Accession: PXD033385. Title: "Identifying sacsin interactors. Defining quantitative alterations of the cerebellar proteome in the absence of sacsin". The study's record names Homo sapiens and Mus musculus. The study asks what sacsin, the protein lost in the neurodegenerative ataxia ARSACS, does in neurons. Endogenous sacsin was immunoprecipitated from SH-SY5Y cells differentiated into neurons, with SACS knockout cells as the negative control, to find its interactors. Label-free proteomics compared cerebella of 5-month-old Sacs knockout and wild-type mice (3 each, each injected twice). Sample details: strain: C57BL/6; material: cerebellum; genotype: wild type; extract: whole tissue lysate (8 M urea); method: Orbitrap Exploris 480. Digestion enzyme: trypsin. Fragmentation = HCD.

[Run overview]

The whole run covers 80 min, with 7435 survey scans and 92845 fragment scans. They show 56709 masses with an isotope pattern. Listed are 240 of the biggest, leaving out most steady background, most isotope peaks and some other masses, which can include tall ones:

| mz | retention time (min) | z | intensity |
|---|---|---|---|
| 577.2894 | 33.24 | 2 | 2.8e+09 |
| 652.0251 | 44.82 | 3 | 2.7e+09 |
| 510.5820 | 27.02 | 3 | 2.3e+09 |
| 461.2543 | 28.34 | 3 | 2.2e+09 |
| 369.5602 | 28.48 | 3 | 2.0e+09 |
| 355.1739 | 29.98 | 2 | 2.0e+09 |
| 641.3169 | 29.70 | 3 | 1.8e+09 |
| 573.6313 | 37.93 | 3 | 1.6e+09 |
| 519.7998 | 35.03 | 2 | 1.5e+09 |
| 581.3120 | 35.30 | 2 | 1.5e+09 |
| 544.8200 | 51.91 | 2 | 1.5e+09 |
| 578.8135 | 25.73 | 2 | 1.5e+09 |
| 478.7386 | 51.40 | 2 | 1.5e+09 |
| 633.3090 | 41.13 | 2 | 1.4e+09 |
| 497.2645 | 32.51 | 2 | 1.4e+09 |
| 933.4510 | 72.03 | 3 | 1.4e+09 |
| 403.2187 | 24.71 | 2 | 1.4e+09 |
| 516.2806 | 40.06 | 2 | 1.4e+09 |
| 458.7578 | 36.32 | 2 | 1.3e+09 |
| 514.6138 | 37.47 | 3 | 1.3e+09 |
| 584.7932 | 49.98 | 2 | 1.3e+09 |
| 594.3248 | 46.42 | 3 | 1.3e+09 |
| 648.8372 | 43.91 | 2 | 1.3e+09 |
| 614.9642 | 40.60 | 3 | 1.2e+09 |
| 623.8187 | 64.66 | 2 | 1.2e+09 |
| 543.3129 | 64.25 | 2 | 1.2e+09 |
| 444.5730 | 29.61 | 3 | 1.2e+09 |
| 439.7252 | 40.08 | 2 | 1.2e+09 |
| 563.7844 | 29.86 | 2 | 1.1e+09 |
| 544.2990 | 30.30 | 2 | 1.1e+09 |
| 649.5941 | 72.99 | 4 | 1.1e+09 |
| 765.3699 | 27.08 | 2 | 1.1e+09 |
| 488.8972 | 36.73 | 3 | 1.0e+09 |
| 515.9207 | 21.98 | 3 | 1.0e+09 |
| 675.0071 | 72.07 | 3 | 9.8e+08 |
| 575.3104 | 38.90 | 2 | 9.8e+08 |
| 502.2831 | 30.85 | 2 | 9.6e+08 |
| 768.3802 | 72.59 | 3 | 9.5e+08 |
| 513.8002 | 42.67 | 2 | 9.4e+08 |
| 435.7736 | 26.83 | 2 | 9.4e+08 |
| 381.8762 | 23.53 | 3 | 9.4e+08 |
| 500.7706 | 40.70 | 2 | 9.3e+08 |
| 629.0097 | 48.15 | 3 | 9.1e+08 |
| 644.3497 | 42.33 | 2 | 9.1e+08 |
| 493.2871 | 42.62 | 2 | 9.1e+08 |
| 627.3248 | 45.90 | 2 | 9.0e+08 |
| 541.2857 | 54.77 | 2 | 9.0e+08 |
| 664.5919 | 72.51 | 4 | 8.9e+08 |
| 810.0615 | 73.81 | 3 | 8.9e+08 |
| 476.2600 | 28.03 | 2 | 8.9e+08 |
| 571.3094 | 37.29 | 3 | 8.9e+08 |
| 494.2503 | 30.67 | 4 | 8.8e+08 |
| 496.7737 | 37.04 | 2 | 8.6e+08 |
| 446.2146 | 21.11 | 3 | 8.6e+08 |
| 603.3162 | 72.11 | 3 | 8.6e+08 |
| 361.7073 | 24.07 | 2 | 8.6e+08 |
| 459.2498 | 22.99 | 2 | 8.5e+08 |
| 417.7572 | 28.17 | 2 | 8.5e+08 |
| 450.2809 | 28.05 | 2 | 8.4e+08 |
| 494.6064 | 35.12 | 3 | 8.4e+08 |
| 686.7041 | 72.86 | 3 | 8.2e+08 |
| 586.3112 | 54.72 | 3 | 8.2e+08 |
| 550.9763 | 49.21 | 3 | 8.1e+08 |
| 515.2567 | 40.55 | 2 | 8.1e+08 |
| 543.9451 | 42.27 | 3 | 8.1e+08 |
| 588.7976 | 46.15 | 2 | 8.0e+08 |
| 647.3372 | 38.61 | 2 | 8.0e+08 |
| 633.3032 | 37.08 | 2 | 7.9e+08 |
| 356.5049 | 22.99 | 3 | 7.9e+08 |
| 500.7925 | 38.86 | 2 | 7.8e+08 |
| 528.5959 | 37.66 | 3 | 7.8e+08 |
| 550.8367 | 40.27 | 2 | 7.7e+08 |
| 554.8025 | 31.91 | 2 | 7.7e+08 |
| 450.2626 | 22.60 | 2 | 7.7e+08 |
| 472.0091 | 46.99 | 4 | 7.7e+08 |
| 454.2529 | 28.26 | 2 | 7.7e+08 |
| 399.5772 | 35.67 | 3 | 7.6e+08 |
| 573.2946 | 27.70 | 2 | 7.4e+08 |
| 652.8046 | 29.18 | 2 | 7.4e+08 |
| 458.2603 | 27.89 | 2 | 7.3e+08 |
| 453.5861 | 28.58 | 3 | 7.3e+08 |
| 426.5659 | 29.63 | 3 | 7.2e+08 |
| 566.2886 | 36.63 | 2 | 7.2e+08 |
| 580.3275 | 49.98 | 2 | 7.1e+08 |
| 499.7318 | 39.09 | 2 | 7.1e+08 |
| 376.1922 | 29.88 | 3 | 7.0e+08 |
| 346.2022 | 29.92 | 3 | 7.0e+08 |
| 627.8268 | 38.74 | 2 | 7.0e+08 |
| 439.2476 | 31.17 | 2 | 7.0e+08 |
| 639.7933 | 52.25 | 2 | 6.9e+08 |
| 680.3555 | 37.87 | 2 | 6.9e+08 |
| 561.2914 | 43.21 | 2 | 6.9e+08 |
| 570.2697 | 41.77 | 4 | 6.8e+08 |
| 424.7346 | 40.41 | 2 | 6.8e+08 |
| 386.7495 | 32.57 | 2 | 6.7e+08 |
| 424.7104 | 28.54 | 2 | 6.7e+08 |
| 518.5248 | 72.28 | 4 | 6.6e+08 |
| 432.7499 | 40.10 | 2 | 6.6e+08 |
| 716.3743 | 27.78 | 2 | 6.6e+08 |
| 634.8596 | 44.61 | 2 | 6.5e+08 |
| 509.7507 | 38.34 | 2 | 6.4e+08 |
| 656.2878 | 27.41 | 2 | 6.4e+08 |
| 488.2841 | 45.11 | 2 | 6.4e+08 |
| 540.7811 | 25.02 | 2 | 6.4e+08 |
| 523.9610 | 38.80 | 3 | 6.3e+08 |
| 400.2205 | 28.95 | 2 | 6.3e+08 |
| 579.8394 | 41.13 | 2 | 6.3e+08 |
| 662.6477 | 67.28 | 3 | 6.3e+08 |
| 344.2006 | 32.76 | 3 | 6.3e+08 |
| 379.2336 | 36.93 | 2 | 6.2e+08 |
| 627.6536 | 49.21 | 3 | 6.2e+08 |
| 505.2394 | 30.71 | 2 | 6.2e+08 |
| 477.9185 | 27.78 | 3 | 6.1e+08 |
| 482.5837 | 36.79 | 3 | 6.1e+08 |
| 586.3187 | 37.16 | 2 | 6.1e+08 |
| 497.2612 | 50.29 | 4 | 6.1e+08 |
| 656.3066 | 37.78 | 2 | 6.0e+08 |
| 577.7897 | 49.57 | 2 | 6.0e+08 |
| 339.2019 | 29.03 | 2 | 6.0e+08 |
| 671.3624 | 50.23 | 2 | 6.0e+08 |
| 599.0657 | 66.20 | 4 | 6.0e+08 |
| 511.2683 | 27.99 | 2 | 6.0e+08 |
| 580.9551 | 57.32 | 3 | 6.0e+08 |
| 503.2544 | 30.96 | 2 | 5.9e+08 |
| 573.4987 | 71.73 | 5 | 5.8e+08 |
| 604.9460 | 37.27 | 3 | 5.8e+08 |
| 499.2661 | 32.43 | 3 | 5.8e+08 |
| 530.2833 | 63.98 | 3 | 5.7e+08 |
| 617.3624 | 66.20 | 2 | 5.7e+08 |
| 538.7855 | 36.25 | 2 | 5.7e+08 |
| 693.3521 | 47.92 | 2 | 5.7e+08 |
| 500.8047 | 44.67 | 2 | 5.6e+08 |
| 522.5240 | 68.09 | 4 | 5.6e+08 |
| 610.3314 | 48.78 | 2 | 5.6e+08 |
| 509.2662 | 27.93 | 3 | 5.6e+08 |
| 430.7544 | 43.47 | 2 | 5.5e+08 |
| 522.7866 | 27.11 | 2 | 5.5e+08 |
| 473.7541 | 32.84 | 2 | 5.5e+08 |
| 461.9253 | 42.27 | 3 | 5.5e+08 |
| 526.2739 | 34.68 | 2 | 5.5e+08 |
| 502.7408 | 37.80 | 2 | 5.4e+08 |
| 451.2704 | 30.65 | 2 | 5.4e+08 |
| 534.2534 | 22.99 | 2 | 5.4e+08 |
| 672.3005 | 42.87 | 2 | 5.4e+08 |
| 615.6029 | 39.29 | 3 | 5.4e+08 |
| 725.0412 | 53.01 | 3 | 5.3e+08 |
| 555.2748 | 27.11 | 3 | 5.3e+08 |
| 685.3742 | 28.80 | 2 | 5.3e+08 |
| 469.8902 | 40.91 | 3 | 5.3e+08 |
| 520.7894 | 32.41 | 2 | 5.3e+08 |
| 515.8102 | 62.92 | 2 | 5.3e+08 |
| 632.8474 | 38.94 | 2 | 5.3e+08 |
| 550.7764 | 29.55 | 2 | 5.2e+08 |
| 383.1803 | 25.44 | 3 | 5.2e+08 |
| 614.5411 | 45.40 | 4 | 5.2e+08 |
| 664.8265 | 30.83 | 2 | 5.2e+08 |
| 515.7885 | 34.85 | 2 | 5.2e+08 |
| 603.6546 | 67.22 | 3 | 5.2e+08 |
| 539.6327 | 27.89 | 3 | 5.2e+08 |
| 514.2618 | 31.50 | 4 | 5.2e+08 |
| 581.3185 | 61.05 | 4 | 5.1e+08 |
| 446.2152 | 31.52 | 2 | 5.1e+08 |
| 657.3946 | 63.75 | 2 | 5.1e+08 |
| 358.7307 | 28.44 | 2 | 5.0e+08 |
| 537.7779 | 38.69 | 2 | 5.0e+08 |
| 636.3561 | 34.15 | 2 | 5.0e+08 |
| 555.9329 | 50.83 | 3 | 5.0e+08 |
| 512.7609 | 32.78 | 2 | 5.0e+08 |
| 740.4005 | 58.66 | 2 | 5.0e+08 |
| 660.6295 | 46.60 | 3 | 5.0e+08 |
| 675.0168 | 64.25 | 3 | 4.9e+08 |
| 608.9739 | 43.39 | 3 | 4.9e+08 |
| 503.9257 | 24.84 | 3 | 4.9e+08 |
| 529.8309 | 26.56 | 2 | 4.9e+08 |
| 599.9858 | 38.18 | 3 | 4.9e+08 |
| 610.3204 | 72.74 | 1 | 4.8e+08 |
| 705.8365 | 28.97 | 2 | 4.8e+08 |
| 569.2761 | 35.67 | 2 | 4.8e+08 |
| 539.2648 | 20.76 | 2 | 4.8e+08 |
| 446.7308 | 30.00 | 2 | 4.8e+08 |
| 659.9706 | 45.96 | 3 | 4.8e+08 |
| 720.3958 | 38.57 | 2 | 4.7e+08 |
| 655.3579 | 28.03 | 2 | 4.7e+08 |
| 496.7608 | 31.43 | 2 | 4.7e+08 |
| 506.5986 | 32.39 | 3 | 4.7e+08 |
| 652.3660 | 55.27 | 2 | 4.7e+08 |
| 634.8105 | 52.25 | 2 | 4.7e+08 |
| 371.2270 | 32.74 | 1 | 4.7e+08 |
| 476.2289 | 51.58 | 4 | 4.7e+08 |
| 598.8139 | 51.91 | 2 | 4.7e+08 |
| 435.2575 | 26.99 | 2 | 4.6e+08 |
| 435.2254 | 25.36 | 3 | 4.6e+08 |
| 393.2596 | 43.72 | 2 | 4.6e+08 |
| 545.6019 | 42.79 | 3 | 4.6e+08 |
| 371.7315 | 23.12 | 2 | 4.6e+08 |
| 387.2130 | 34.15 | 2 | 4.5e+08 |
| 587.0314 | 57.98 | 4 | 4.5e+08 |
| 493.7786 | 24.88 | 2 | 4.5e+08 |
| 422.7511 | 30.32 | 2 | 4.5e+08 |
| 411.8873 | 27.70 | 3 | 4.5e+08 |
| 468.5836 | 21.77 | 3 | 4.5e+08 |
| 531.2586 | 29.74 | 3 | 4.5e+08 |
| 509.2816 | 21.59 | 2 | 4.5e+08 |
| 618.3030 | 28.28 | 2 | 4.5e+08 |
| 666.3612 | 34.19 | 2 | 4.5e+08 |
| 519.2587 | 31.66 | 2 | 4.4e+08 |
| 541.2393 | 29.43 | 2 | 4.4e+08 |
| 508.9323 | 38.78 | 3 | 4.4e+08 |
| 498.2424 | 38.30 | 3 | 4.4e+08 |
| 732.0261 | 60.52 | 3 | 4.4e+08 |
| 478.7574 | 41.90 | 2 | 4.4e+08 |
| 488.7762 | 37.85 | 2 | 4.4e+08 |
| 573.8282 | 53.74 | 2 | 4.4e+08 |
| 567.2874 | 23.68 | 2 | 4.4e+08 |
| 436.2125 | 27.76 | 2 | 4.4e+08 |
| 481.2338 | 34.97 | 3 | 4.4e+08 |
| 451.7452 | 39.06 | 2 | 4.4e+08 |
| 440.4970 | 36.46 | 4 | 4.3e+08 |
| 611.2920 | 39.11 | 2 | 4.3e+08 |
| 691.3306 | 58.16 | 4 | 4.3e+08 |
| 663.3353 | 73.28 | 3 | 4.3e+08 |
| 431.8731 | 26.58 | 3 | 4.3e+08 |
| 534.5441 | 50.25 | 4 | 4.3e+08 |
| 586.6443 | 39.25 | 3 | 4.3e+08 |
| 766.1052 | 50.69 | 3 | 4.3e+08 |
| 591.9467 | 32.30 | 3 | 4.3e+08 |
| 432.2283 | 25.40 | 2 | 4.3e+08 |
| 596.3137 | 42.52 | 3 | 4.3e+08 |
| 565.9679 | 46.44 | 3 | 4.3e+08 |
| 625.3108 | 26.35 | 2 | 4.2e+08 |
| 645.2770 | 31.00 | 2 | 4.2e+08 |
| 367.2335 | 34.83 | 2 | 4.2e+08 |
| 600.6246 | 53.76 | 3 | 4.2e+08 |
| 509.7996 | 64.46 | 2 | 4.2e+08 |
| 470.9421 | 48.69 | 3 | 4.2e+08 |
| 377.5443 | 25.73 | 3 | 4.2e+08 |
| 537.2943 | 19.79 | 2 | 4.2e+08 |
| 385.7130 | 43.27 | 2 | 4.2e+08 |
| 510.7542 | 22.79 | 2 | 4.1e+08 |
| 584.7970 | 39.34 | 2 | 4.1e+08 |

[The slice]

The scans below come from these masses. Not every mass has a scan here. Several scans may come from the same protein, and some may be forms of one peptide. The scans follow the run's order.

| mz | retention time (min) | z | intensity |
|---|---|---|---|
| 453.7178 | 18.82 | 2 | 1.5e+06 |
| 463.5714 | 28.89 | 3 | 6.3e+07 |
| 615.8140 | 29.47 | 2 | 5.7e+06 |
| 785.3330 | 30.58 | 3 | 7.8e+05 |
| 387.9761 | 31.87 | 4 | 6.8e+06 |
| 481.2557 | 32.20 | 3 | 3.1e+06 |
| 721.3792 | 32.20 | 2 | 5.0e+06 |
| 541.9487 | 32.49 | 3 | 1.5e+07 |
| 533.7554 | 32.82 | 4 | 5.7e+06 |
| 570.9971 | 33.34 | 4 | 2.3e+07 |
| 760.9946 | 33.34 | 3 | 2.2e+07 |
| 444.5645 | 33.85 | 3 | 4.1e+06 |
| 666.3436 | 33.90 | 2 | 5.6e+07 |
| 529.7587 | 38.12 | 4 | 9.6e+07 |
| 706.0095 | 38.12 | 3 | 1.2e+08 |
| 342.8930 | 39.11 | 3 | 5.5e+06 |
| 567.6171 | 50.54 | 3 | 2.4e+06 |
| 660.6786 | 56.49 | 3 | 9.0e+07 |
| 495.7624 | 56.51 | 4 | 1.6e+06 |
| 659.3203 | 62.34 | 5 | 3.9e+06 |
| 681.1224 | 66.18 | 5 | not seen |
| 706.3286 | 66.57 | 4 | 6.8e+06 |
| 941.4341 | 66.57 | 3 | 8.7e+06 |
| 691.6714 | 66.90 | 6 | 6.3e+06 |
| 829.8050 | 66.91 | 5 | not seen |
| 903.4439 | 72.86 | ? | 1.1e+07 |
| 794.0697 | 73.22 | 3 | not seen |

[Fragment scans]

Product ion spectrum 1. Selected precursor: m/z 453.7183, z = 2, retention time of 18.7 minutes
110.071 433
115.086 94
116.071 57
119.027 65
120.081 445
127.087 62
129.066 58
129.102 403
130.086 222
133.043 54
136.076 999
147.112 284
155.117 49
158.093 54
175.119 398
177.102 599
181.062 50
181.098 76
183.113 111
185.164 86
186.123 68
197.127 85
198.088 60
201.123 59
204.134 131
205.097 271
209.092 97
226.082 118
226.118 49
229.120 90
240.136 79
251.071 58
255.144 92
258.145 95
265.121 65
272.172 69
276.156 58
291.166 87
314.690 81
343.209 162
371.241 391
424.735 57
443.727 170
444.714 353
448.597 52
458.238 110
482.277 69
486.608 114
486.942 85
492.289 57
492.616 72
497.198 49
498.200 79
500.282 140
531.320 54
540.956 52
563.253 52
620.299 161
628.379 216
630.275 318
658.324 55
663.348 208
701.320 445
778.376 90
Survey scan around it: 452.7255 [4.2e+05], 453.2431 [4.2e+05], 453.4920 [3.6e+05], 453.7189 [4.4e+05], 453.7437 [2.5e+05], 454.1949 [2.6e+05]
Identified fragments: 136.076 (Imm-Y), 175.119 (y1), 371.241 (y3), 444.714 (parent-H2O^2+), 663.348 (y5), 500.282 (y4), 226.082 (b2-H2O), 778.376 (y6), 482.277 (y4-H2O), 158.093 (y1-NH3)
Possible identities:
* QDYEPVR (0.99)

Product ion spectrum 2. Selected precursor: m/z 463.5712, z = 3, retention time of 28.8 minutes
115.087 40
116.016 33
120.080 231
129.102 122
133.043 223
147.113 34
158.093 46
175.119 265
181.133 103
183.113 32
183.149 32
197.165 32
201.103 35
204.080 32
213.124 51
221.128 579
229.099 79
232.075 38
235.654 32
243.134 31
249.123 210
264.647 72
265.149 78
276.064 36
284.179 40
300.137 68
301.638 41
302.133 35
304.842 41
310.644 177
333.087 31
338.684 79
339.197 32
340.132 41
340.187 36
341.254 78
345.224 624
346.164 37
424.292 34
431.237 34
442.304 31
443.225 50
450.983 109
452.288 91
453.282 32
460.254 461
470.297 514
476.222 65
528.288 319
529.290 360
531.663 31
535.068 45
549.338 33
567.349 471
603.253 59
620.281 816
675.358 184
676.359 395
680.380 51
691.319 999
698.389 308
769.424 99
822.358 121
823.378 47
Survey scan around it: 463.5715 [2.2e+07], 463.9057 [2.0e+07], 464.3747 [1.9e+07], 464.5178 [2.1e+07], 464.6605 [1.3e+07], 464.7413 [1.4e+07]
Identified fragments: 691.319 (y6), 620.281 (y5), 345.224 (y3), 470.297 (b4), 567.349 (b5), 460.254 (y4), 698.389 (b6), 175.119 (y1), 133.043 (Imm-C(cam)), 310.644 (y5^2+), 822.358 (y7), 769.424 (b7), 452.288 (b4-H2O), 229.099 (int. PM), 341.254 (b3), 300.137 (int. PMA), 603.253 (y5-NH3), 680.380 (b6-H2O), 443.225 (y4-NH3), 158.093 (y1-NH3), 301.638 (y5-H2O^2+), 284.179 (b5^2+), 232.075 (int. AC[Carbamidomethyl]), 346.164 (y6^2+), 276.064 (int. C[Carbamidomethyl]D), 340.187 (int. IEP), 302.133 (y5-NH3^2+), 201.103 (int. PM-CO), 549.338 (b5-H2O), 204.080 (int. AC[Carbamidomethyl]-CO), 235.654 (b4^2+), 333.087 (int. C[Carbamidomethyl]DG), 442.304 (a4), 243.134 (int. IE)
Possible identities:
* KVIEPMAC[Carbamidomethyl]DGLR (0.99)

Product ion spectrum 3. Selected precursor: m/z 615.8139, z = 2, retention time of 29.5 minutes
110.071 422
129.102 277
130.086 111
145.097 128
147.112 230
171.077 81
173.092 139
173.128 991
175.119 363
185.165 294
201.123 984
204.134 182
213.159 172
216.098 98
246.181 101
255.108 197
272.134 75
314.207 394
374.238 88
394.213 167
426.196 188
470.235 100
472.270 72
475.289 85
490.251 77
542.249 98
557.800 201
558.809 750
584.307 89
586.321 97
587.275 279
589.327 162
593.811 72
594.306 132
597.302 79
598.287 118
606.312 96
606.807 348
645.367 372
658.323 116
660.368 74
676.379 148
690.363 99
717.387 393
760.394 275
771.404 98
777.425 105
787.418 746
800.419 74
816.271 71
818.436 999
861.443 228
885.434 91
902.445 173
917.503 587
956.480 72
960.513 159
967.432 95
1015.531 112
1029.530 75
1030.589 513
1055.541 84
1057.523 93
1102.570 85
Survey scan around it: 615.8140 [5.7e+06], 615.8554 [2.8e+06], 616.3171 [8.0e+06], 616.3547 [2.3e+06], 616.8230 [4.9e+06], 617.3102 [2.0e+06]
Identified fragments: 787.418 (y7), 606.807 (parent-H2O^2+), 129.102 (y1-H2O), 147.112 (y1), 426.196 (b4-H2O), 902.445 (y8), 394.213 (y7^2+), 1015.531 (y9), 130.086 (y1-NH3), 246.181 (y2), 690.363 (y6), 216.098 (b2), 967.432 (b9-H2O), 1102.570 (y10), 490.251 (y4)
Possible identities:
* QSLDPTVDEVK (0.99)

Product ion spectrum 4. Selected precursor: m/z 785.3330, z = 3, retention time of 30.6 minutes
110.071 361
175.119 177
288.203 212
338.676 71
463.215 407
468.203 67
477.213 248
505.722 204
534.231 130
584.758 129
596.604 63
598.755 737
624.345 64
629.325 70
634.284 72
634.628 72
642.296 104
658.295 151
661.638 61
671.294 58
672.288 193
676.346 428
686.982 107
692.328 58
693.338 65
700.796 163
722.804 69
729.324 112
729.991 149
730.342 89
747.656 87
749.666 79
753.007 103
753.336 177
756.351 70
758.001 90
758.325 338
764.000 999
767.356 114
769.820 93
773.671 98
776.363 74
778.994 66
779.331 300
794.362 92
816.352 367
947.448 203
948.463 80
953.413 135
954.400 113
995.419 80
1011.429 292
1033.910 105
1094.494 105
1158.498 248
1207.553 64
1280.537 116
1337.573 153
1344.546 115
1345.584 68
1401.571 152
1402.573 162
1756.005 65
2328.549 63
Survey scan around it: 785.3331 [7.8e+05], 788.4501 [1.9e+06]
Identified fragments: 764.000 (parent-CH4SO^3+), 598.755 (b11^2+), 816.352 (b7), 110.071 (Imm-H), 779.331 (parent-H2O^3+), 1011.429 (y8), 1158.498 (y9), 477.213 (b8^2+), 288.203 (y2), 505.722 (b9^2+), 672.288 (b12^2+), 175.119 (y1), 700.796 (b13^2+), 1402.573 (y12 isotope), 1337.573 (y12-CH4SO), 1401.571 (y12), 953.413 (b8), 534.231 (b10^2+), 1344.546 (y11), 954.400 (y7), 729.324 (b6), 1094.494 (y9-CH4SO), 1033.910 (b18^2+), 642.296 (b5), 769.820 (y13^2+), 794.362 (y6), 776.363 (y6-H2O), 629.325 (y5-CH4SO), 468.203 (b8-H2O^2+)
Possible identities:
* NQRNESSHGGEFGC[Carbamidomethyl]TM[Oxidation]EELR (0.99)

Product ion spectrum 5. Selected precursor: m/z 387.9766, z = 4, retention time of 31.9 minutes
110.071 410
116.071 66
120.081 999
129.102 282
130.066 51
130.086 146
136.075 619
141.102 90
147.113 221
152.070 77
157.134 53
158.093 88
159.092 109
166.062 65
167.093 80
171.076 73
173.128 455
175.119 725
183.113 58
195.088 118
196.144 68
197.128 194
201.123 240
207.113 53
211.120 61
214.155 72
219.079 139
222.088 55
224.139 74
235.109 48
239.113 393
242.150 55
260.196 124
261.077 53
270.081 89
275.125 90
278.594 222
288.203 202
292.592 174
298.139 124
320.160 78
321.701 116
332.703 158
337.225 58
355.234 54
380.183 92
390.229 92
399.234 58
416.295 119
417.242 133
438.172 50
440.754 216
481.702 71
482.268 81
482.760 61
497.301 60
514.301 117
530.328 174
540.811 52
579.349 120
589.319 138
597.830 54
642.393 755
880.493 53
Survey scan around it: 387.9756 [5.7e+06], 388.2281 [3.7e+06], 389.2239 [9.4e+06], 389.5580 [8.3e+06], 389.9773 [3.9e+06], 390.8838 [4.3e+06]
Identified fragments: 642.393 (y5), 110.071 (Imm-H), 129.102 (y1-H2O), 147.113 (y1), 440.754 (y7^2+), 130.086 (y1-NH3), 589.319 (y10-NH3^2+), 416.295 (y3), 321.701 (y5^2+), 390.229 (y6^2+), 224.139 (b2-H2O), 214.155 (a2), 497.301 (y8^2+), 399.234 (int. EIR), 337.225 (b3-H2O), 242.150 (b2), 355.234 (b3), 597.830 (y10^2+), 880.493 (y7), 540.811 (y9^2+)
Possible identities:
* QLLNSITHPEIRK (0.98)

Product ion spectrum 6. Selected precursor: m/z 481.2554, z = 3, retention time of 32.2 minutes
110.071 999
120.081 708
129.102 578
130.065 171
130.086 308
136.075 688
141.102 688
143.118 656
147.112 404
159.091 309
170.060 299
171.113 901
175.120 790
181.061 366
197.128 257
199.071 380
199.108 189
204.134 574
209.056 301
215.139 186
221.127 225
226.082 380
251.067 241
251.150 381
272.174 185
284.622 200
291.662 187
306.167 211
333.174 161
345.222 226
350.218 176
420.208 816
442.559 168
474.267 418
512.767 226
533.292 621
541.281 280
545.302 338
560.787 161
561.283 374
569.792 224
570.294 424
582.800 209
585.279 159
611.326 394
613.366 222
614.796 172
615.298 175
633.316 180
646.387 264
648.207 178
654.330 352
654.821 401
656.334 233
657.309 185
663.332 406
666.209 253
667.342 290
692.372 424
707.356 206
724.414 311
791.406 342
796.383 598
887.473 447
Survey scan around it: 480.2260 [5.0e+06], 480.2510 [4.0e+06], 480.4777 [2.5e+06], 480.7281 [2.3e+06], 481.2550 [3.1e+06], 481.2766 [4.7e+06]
Identified fragments: 110.071 (Imm-H), 420.208 (y4), 533.292 (y5), 796.383 (b7), 129.102 (y1-H2O), 204.134 (y2), 147.112 (y1), 251.150 (b2), 130.086 (y1-NH3), 667.342 (b6), 350.218 (b3), 333.174 (y3)
Possible identities:
* HLVTSEELISEGK (0.99)
Probably mixed in: ENPTTFM[Oxidation]GHYLHEVAR, charge 4, m/z 480.23; its peaks: 175.120 (y1), 345.222 (y3), 474.267 (y4), 611.326 (y5), 724.414 (y6), 887.473 (y7)

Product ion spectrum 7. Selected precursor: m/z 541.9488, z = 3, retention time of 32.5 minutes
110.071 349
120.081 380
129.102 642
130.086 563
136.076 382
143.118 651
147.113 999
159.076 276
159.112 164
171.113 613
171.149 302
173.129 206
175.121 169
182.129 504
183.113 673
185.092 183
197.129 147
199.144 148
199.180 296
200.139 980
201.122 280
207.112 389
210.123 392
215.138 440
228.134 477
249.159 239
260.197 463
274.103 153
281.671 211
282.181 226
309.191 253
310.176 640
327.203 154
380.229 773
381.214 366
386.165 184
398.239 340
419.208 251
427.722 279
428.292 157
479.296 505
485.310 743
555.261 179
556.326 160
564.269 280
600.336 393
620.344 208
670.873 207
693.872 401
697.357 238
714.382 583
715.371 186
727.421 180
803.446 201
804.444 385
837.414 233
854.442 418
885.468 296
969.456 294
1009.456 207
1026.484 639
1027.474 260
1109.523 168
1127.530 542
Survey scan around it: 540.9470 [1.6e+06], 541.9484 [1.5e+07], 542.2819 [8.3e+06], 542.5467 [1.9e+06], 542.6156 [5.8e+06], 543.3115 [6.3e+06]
Identified fragments: 147.113 (y1), 200.139 (a2), 380.229 (b4-H2O), 485.310 (y5), 183.113 (int. VT-H2O), 143.118 (int. VA-CO), 129.102 (y1-H2O), 310.176 (b3-NH3), 1026.484 (y11), 171.113 (int. VA), 714.382 (y7), 130.086 (y1-NH3), 1127.530 (y12), 479.296 (b5-H2O), 228.134 (b2), 260.197 (y2), 854.442 (y9), 600.336 (y6), 210.123 (b2-H2O), 381.214 (b4-NH3), 398.239 (b4), 171.149 (int. VV-CO), 969.456 (y10), 564.269 (y12^2+), 201.122 (int. VT), 427.722 (y9^2+), 159.076 (int. TG), 309.191 (b3-H2O), 419.208 (y9-NH3^2+), 697.357 (y7-NH3), 837.414 (y9-NH3), 282.181 (int. PAL), 1009.456 (y11-NH3), 173.129 (int. VT-CO), 555.261 (y12-H2O^2+), 1109.523 (y12-H2O), 428.292 (y4), 327.203 (b3), 274.103 (int. TGD), 199.144 (int. VV)
Possible identities:
* QVVAVTGDGT[Dehydrated]NDGPALK (0.85)
* none of these (0.15)

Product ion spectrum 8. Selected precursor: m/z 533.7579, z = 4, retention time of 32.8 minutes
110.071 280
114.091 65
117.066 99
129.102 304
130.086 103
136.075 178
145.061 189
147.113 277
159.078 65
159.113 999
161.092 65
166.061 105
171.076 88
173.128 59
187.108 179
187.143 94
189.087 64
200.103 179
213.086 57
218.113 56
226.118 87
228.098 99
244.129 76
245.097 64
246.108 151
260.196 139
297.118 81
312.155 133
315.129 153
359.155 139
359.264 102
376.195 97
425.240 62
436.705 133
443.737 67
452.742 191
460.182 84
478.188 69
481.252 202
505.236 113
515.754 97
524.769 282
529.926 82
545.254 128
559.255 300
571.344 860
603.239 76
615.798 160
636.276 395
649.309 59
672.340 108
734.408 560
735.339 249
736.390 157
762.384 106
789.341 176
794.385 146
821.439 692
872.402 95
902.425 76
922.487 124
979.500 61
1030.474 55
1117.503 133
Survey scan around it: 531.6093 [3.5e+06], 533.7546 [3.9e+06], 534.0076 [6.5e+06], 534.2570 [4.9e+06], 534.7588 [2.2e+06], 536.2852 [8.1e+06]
Identified fragments: 159.113 (a2), 636.276 (y6), 559.255 (y11^2+), 110.071 (Imm-H), 735.339 (y7), 187.108 (b2), 789.341 (b7), 615.798 (y12^2+), 246.108 (int. SGT), 794.385 (y15^2+), 359.155 (int. DKD), 1117.503 (y11), 436.705 (y8^2+), 545.254 (b5), 505.236 (y5), 672.340 (y13^2+), 762.384 (y15-CH4SO^2+), 228.098 (int. SGT-H2O), 376.195 (y4), 872.402 (y8), 529.926 (y15^3+), 902.425 (b8), 649.309 (y18^3+), 1030.474 (y10)
Possible identities:
* SVDKDPM[Oxidation]LLSGTHVMEGSGR (0.99)

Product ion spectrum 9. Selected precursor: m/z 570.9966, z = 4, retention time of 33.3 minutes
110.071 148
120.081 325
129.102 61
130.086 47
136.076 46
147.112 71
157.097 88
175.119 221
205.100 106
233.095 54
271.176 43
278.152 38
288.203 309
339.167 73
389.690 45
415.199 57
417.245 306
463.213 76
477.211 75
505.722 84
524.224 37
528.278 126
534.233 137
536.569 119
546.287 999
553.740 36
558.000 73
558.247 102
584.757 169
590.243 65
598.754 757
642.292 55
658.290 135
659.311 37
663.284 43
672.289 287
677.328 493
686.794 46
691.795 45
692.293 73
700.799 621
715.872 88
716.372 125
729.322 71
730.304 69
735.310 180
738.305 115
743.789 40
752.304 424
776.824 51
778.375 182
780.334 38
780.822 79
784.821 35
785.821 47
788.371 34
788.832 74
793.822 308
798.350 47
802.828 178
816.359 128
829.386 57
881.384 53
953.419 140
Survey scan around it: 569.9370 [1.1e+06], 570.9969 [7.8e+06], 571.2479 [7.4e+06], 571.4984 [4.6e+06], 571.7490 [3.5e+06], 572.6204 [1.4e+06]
Relative to scan 4, the neutral mass is about 73.02 Da lighter. The peaks in common include scan 4's b8^2+, b9^2+, b10^2+, b11^2+, b12^2+, b13^2+, y1 and y2. Shifted by that mass: that scan's y7 to 881.384.
Identified fragments: 546.287 (y4), 598.754 (b11^2+), 700.799 (b13^2+), 677.328 (y5), 752.304 (b14^2+), 120.081 (Imm-F), 288.203 (y2), 793.822 (b15-H2O^2+), 417.245 (y3), 672.289 (b12^2+), 175.119 (y1), 778.375 (y6), 802.828 (b15^2+), 110.071 (Imm-H), 953.419 (b8), 534.233 (b10^2+), 816.359 (b7), 528.278 (y4-H2O), 205.100 (int. TM-CO), 505.722 (b9^2+), 477.211 (b8^2+), 692.293 (b13-NH3^2+), 339.167 (y5^2+), 729.322 (b6), 590.243 (y16^3+), 642.292 (b5), 233.095 (int. TM), 881.384 (y7), 776.824 (y14^2+), 798.350 (b7-H2O), 691.795 (b13-H2O^2+), 389.690 (y6^2+), 271.176 (y2-NH3), 663.284 (b12-H2O^2+), 743.789 (b14-NH3^2+), 659.311 (y5-H2O)
Possible identities:
* NQRNESSHGGEFGCTMEELR (0.99)

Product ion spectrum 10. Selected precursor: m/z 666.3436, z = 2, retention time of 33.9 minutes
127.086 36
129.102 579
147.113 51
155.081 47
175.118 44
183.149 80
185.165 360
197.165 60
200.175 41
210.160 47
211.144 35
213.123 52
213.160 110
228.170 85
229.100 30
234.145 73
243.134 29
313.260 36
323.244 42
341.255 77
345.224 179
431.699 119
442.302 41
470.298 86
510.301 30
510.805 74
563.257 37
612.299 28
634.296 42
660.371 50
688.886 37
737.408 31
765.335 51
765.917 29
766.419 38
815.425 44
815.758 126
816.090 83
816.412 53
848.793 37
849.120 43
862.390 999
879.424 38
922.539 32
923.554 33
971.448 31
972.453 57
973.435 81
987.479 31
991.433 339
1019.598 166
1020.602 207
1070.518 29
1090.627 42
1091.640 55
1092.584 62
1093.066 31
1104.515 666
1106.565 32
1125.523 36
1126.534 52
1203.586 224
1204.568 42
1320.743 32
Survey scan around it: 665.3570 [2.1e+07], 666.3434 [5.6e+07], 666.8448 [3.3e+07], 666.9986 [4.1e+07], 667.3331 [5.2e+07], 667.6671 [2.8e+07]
Relative to scan 2, the neutral mass is about 57.02 Da lighter. Shared peaks include that scan's b3, b4, y1 and y3. Moved by the same mass: scan 2's y5 to 563.257, y6 to 634.296, y7 to 765.335.
Identified fragments: 862.390 (y8), 1104.515 (y10), 185.165 (int. VI-CO), 991.433 (y9), 1203.586 (y11), 345.224 (y3), 431.699 (y8^2+), 213.160 (int. VI), 470.298 (b4), 228.170 (b2), 341.255 (b3), 765.335 (y7), 210.160 (b2-H2O), 175.118 (y1), 323.244 (b3-H2O), 634.296 (y6), 442.302 (a4), 200.175 (a2), 563.257 (y5), 313.260 (a3), 211.144 (b2-NH3), 229.100 (int. PM), 243.134 (int. IE)
Possible identities:
* KVIEPMACDGLR (0.99)

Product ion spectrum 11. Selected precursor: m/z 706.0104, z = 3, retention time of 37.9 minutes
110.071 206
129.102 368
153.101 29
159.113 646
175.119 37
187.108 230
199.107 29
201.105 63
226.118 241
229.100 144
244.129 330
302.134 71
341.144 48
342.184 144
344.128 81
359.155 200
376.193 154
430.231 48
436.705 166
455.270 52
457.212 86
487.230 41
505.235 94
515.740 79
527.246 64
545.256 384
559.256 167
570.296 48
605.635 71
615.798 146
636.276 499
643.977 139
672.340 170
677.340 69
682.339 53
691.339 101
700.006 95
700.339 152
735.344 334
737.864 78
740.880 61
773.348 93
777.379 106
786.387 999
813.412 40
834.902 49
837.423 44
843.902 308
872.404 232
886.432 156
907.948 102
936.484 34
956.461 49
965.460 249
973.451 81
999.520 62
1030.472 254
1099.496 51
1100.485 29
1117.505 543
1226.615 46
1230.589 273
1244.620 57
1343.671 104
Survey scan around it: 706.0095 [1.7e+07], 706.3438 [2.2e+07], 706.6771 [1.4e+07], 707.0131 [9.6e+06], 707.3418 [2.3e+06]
Against scan 8, this peptide measures about 15.99 Da lighter. The peaks in common include scan 8's y7, y8, y8^2+, y10, y11, y11^2+, y12^2+ and y13^2+. Shifted by that mass, divided by the ion's charge: scan 8's b7 to 773.348, b8 to 886.432, y15^2+ to 786.387, y18^3+ to 643.977.
Identified fragments: 786.387 (y15^2+), 159.113 (a2), 1117.505 (y11), 636.276 (y6), 545.256 (b5), 735.344 (y7), 244.129 (int. DK), 843.902 (y16^2+), 1230.589 (y12), 1030.472 (y10), 965.460 (y18^2+), 872.404 (y8), 187.108 (b2), 110.071 (Imm-H), 359.155 (int. DKD), 672.340 (y13^2+), 559.256 (y11^2+), 436.705 (y8^2+), 886.432 (b8), 376.193 (y4), 700.339 (parent-NH3^3+), 615.798 (y12^2+), 229.100 (int. PM), 342.184 (int. PML), 643.977 (y18^3+), 777.379 (y15-H2O^2+), 1343.671 (y13), 907.948 (y17^2+), 691.339 (b13^2+), 700.006 (parent-H2O^3+), 505.235 (y5), 773.348 (b7), 457.212 (int. DPML), 344.128 (int. DPM), 973.451 (y9), 515.740 (y10^2+), 737.864 (y14^2+), 605.635 (y17^3+), 302.134 (b3), 527.246 (b5-H2O), 201.105 (int. PM-CO), 999.520 (b9), 740.880 (b14^2+), 1244.620 (b12), 682.339 (b13-H2O^2+), 455.270 (int. PMLL), 1099.496 (y11-H2O), 834.902 (y16-H2O^2+), 956.461 (y18-H2O^2+), 430.231 (b4), 1226.615 (b12-H2O), 487.230 (y9^2+), 175.119 (y1), 1100.485 (y11-NH3)
Possible identities:
* SVDKDPMLLSGTHVMEGSGR (0.99)

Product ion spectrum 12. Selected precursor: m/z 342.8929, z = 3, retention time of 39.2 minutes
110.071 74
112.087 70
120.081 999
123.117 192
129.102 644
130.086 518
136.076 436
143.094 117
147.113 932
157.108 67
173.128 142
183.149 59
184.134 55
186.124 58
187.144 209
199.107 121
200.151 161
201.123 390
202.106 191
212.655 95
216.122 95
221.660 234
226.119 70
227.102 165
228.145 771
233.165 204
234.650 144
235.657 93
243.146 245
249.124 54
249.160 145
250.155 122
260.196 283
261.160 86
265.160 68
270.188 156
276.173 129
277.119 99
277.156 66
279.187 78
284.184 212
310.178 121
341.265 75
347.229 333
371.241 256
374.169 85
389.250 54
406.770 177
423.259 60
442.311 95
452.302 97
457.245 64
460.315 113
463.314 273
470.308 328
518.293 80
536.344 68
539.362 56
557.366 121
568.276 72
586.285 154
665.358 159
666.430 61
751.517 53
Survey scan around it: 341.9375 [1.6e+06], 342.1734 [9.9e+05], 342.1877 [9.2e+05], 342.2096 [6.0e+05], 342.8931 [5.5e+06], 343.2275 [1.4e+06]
Identified fragments: 147.113 (y1), 129.102 (y1-H2O), 130.086 (y1-NH3), 347.229 (y3), 470.308 (b4), 260.196 (y2), 463.314 (y8^2+), 371.241 (b3), 284.184 (b5^2+), 187.144 (a2), 406.770 (y7^2+), 557.366 (y5), 460.315 (y4), 452.302 (b4-H2O), 442.311 (a4), 235.657 (b4^2+), 279.187 (y5^2+), 112.087 (Imm-R-NH3), 186.124 (b3^2+)
Possible identities:
* TLRVPLSLK (0.99)

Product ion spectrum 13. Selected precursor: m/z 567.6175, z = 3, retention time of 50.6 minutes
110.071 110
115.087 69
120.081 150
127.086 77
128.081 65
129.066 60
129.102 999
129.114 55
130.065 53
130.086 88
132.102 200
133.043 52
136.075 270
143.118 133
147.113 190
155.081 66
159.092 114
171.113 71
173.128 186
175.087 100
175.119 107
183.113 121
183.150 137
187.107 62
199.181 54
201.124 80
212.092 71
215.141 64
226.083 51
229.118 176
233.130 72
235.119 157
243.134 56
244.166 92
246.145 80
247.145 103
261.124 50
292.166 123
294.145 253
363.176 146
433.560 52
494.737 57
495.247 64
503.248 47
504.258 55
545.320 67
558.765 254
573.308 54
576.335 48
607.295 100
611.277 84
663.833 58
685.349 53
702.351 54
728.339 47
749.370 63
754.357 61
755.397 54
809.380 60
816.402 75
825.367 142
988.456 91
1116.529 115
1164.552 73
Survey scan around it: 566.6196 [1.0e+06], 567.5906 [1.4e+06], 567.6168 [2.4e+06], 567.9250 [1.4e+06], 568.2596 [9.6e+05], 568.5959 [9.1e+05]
Identified fragments: 136.075 (Imm-Y), 558.765 (b8^2+), 132.102 (y1), 229.118 (y2-NH3), 363.176 (int. PHQ), 825.367 (int. PYW[Oxidation]PHQ), 292.166 (b2), 1116.529 (b8), 159.092 (Imm-W), 110.071 (Imm-H), 607.295 (b9^2+), 988.456 (b7), 246.145 (y2), 754.357 (b5), 663.833 (b10^2+), 494.737 (b7^2+), 702.351 (int. PHQPIE)
Possible identities:
* KYPYW[Oxidation]PHQPIENL (0.55)
* KYP[Oxidation]YWPHQPIENL (0.15)
* none of these (0.30)
The peaks do not settle the modification site.

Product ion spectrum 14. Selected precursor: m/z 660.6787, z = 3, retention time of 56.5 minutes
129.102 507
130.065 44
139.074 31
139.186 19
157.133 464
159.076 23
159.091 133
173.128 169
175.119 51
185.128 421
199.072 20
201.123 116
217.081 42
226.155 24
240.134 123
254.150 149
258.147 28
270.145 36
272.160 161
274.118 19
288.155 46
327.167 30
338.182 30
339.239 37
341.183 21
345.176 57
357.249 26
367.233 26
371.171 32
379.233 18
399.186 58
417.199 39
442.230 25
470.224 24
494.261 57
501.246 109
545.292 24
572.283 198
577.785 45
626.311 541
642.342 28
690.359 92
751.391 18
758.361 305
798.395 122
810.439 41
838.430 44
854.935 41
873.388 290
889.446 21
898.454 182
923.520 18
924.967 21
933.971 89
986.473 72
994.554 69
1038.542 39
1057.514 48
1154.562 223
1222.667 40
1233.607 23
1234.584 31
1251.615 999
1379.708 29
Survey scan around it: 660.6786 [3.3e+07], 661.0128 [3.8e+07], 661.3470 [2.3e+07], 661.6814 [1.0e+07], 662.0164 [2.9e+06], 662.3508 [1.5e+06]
Identified fragments: 1251.615 (y10), 626.311 (y10^2+), 157.133 (a2), 185.128 (b2), 758.361 (y5), 873.388 (y6), 1154.562 (y9), 572.283 (y4), 898.454 (y15^2+), 173.128 (int. SL-CO), 272.160 (b3), 254.150 (b3-H2O), 159.091 (Imm-W), 240.134 (int. EK-H2O), 798.395 (y13^2+), 201.123 (int. SL), 501.246 (y3), 690.359 (y11^2+), 933.971 (y16^2+), 986.473 (y7), 994.554 (b10), 494.261 (int. PPAID), 345.176 (int. SEK), 175.119 (y1), 1057.514 (y8), 288.155 (int. SLS), 577.785 (y9^2+), 217.081 (int. SE), 854.935 (y14^2+), 1222.667 (b12), 417.199 (int. SLSE), 270.145 (int. SLS-H2O), 371.171 (y5-NH3^2+), 1234.584 (y10-NH3), 327.167 (int. SEK-H2O), 338.182 (y2), 1379.708 (y11), 258.147 (int. EK), 367.233 (b4-H2O), 442.230 (int. SEKP), 226.155 (int. KP), 159.076 (int. AS), 1233.607 (y10-H2O), 889.446 (y15-H2O^2+), 924.967 (y16-H2O^2+), 199.072 (int. SE-H2O), 379.233 (int. PPAI), 923.520 (b9)
Possible identities:
* LASLSEKPPAIDWAYYR (0.99)

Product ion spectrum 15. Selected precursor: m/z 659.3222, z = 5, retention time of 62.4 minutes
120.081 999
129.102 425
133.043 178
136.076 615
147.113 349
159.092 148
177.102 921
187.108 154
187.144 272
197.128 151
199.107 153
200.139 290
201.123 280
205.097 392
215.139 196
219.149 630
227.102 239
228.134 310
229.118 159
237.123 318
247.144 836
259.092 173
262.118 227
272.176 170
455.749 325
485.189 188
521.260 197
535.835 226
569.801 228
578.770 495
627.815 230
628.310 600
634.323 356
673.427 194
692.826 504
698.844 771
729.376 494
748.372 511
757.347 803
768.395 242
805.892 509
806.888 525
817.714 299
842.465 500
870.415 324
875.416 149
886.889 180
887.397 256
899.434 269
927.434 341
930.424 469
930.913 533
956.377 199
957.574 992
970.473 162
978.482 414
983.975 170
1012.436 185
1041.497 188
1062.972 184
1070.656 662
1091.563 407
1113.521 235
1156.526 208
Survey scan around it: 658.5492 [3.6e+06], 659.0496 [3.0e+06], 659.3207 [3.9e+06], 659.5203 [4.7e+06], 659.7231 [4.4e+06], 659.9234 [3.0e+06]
Identified fragments: 698.844 (y11^2+), 748.372 (y12^2+), 805.892 (y13^2+), 842.465 (b7), 729.376 (b6), 634.323 (y10^2+), 927.434 (y15^2+), 455.749 (y7^2+), 870.415 (y14^2+), 817.714 (y20^3+), 187.144 (a2), 569.801 (y9^2+), 215.139 (b2), 485.189 (int. PEEE), 983.975 (y16^2+), 197.128 (b2-H2O)
Possible identities:
* LTQKEEIPEEELNEDVEEIDHAERELR (0.90)

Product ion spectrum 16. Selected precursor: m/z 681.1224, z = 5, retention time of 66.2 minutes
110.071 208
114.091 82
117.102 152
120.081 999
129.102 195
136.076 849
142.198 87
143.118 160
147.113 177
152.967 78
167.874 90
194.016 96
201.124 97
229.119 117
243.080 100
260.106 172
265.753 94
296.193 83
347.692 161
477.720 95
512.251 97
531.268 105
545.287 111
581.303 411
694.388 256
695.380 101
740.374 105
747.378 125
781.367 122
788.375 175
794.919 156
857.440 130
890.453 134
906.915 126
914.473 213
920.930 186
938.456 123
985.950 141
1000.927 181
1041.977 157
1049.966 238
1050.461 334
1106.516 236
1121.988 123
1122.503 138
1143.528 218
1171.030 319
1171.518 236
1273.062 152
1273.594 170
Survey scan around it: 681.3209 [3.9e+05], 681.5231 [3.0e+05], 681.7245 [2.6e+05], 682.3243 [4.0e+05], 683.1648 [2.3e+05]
Identified fragments: 120.081 (Imm-F), 136.076 (Imm-Y), 581.303 (y5), 1050.461 (b16^2+ isotope), 1171.030 (b18^2+), 694.388 (y6), 1049.966 (b16^2+), 1106.516 (b17^2+), 1143.528 (y19-NH3^2+), 914.473 (y8), 110.071 (Imm-H), 129.102 (y1-H2O), 147.113 (y1), 260.106 (b2), 347.692 (y6^2+), 1273.062 (b20^2+), 857.440 (y7), 531.268 (y9^2+)
Possible identities:
* VC[Carbamidomethyl]FQYMNRGDRWIQDEIEFGYIEAPHK (0.90)

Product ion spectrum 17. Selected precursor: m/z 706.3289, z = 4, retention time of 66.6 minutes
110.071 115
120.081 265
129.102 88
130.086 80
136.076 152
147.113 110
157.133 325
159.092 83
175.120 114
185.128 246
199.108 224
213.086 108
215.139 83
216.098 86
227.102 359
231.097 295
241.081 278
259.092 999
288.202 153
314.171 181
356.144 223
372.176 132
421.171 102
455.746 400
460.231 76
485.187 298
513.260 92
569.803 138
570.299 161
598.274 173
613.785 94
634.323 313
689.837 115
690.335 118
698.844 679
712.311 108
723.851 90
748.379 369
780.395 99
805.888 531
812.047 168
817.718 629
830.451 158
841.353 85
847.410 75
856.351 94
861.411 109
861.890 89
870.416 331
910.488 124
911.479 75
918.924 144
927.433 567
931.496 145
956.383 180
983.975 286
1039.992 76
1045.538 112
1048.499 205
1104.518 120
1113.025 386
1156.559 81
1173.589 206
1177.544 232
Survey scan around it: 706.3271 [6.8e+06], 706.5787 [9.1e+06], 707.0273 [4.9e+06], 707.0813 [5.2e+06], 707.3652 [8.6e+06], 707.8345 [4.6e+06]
Against scan 15, this peptide measures about 470.29 Da lighter. Shared peaks include scan 15's y10^2+, y11^2+, y12^2+, y13^2+, y14^2+, y15^2+, y16^2+ and y20^3+. Moved by the same mass: that scan's b6 to 259.092 (b2 here), b7 to 372.176 (b3 here).
Identified fragments: 259.092 (b2), 698.844 (y11^2+), 817.718 (y20^3+), 927.433 (y15^2+), 805.888 (y13^2+), 455.746 (y7^2+), 1113.025 (y18^2+), 748.379 (y12^2+), 227.102 (int. PE), 870.416 (y14^2+), 634.323 (y10^2+), 485.187 (int. PEEE), 231.097 (a2), 983.975 (y16^2+), 241.081 (b2-H2O), 1177.544 (y19^2+), 199.108 (int. PE-CO), 356.144 (int. PEE), 1048.499 (y17^2+), 598.274 (b5), 288.202 (y2), 918.924 (y15-NH3^2+), 569.803 (y9^2+), 372.176 (b3), 910.488 (y7), 1104.518 (y18-NH3^2+), 690.335 (y11-NH3^2+), 689.837 (y11-H2O^2+), 110.071 (Imm-H), 175.120 (y1), 861.411 (y14-H2O^2+), 712.311 (int. PEEELN), 856.351 (b7), 513.260 (y8^2+), 861.890 (y14-NH3^2+), 1039.992 (y17-NH3^2+)
Possible identities:
* EEIPEEELNEDVEEIDHAERELR (0.99)
Probably mixed in: AIEIYEQVGANTMDNPLLK, charge 3, m/z 707.03; its peaks: 147.113 (y1), 185.128 (b2), 314.171 (b3), 931.496 (y8), 1045.538 (y9), 1173.589 (y11)

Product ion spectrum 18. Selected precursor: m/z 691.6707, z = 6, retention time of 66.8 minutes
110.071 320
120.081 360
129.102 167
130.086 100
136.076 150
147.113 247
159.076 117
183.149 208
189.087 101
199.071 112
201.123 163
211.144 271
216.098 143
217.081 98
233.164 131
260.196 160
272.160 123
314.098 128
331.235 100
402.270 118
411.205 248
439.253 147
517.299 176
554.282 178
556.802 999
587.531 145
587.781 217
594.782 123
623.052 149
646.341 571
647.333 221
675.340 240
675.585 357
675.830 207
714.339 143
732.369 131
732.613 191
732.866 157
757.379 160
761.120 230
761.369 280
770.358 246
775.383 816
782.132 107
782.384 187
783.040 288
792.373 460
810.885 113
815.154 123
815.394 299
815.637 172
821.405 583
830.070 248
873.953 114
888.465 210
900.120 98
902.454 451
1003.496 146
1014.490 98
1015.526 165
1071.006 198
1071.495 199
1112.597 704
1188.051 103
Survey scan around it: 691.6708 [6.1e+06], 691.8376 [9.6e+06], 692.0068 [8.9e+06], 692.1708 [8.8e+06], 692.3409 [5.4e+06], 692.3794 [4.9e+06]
Identified fragments: 775.383 (y7), 646.341 (y6), 792.373 (b20^3+), 120.081 (Imm-F), 110.071 (Imm-H), 830.070 (b21^3+), 147.113 (y1), 888.465 (y8), 1071.006 (b18^2+), 554.282 (int. PLIDD), 517.299 (y5), 129.102 (y1-H2O), 260.196 (y2), 757.379 (y7-H2O), 439.253 (int. PLID), 1003.496 (y9), 714.339 (b18^3+), 402.270 (y4), 1188.051 (b20^2+), 189.087 (b2), 331.235 (y3), 130.086 (y1-NH3), 900.120 (b23^3+), 1014.490 (b26^3+)
Possible identities:
* TSIHNFMAHPEFRIEDSQPHIPLIDDTDLEEDAALK (0.90)

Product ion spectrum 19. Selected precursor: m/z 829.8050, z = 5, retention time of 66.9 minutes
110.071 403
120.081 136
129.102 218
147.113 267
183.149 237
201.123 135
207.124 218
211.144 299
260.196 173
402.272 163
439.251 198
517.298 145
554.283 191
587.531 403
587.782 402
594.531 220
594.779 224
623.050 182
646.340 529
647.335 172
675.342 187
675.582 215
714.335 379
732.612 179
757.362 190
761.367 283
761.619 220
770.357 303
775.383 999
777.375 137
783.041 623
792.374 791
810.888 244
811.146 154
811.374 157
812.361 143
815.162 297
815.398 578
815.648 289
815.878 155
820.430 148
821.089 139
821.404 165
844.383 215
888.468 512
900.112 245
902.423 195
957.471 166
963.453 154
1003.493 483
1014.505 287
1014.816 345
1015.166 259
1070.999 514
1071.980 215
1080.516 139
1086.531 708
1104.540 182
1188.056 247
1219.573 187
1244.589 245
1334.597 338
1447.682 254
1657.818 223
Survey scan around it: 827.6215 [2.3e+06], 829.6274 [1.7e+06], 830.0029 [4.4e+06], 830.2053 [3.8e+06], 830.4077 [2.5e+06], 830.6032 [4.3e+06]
Same neutral mass as scan 18, at another charge and at about the same time. Recurring here: scan 18's y1, y2, y4, y5, y6, y7, y8 and y9.
Identified fragments: 775.383 (y7), 792.374 (b20^3+), 646.340 (y6), 1070.999 (b18^2+), 888.468 (y8), 1003.493 (y9), 110.071 (Imm-H), 714.335 (b18^3+), 1334.597 (y12), 211.144 (int. IP), 147.113 (y1), 1447.682 (y13), 1188.056 (b20^2+), 1244.589 (b21^2+), 900.112 (b23^3+), 183.149 (int. IP-CO), 1657.818 (y15), 129.102 (y1-H2O), 902.423 (b8), 554.283 (int. PLIDD), 1219.573 (y11), 1104.540 (y10), 260.196 (y2), 402.272 (y4), 963.453 (b16^2+), 517.298 (y5), 120.081 (Imm-F), 201.123 (int. SI)
Possible identities:
* TSIHNFMAHPEFRIEDSQPHIPLIDDTDLEEDAALK (0.90)

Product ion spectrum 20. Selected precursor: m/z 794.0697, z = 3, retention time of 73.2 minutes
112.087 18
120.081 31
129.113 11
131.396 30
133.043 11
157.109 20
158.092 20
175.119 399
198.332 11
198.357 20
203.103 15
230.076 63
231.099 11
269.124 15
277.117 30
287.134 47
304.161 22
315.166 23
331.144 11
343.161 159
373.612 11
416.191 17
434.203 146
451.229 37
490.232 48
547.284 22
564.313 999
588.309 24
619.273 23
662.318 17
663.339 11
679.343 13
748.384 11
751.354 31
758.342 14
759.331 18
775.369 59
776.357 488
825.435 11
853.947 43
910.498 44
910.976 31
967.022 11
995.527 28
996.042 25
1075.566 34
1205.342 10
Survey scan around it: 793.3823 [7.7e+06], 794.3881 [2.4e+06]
Identified fragments: 175.119 (y1), 910.498 (y15^2+), 853.947 (y14^2+), 1075.566 (y18^2+), 120.081 (Imm-F), 995.527 (y17^2+), 588.309 (y9^2+), 158.092 (y1-NH3), 157.109 (y1-H2O), 112.087 (Imm-R-NH3), 203.103 (a2), 331.144 (int. C[Carbamidomethyl]GL), 231.099 (b2), 133.043 (Imm-C(cam)), 825.435 (y13^2+), 663.339 (y5), 129.113 (Imm-R), 967.022 (y16^2+)
Possible identities:
* TEC[Carbamidomethyl]GLLGFVLDLRQDYEPVR (0.90)

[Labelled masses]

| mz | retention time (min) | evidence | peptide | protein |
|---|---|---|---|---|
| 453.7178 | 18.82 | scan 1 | QDYEPVR | Atp2b2 |
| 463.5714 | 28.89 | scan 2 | KVIEPMAC[Carbamidomethyl]DGLR | Atp2b2 |
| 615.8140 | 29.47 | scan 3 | QSLDPTVDEVK | Rptor |
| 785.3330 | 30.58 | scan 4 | NQRNESSHGGEFGC[Carbamidomethyl]TM[Oxidation]EELR | Atp2b2 |
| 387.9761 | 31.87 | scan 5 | QLLNSITHPEIRK | Dcakd |
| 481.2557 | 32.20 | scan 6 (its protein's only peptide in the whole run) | HLVTSEELISEGK | Nudt5 (rests on one peptide) |
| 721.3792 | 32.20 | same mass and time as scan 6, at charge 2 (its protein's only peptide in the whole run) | HLVTSEELISEGK | Nudt5 (rests on one peptide) |
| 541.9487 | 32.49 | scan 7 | QVVAVTGDGT[Dehydrated]NDGPALK | Atp2b2 (or a close relative) |
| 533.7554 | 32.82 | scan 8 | SVDKDPM[Oxidation]LLSGTHVMEGSGR | Atp2b2 |
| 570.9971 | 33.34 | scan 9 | NQRNESSHGGEFGCTMEELR | Atp2b2 |
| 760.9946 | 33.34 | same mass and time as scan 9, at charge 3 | NQRNESSHGGEFGCTMEELR | Atp2b2 |
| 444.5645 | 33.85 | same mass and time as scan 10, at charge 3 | KVIEPMACDGLR | Atp2b2 |
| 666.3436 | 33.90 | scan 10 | KVIEPMACDGLR | Atp2b2 |
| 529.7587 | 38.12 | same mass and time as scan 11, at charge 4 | SVDKDPMLLSGTHVMEGSGR | Atp2b2 |
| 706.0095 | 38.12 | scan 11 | SVDKDPMLLSGTHVMEGSGR | Atp2b2 |
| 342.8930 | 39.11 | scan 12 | TLRVPLSLK | Mon2 |
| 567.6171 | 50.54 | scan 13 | KYPYW[Oxidation]PHQPIENL (uncertain) | Atp5pd, if the peptide is right |
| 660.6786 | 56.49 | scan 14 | LASLSEKPPAIDWAYYR | Atp5pd |
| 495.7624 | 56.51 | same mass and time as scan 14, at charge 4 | LASLSEKPPAIDWAYYR | Atp5pd |
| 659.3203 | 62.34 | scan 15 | LTQKEEIPEEELNEDVEEIDHAERELR | Atp2b2 |
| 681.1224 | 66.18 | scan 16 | VC[Carbamidomethyl]FQYMNRGDRWIQDEIEFGYIEAPHK | Padi2 |
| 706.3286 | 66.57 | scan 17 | EEIPEEELNEDVEEIDHAERELR | Atp2b2 |
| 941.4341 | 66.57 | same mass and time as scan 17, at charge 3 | EEIPEEELNEDVEEIDHAERELR | Atp2b2 |
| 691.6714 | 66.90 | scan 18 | TSIHNFMAHPEFRIEDSQPHIPLIDDTDLEEDAALK | Atp2b2 |
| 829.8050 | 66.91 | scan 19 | TSIHNFMAHPEFRIEDSQPHIPLIDDTDLEEDAALK | Atp2b2 |
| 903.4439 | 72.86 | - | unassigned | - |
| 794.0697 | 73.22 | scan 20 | TEC[Carbamidomethyl]GLLGFVLDLRQDYEPVR | Atp2b2 |

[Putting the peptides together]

- Scans 1, 2, 4, 7, 8, 9, 10, 11, 15, 17, 18, 19 and 20: 9 peptides of Plasma membrane calcium-transporting ATPase 2 (Atp2b2, Q9R0K7). These scans cover residues 13-32, 251-270, 524-543, 614-625, 768-784, 1053-1079 and 1117-1152 of its 1198 residues. 1 of the peptides could also come from a close relative.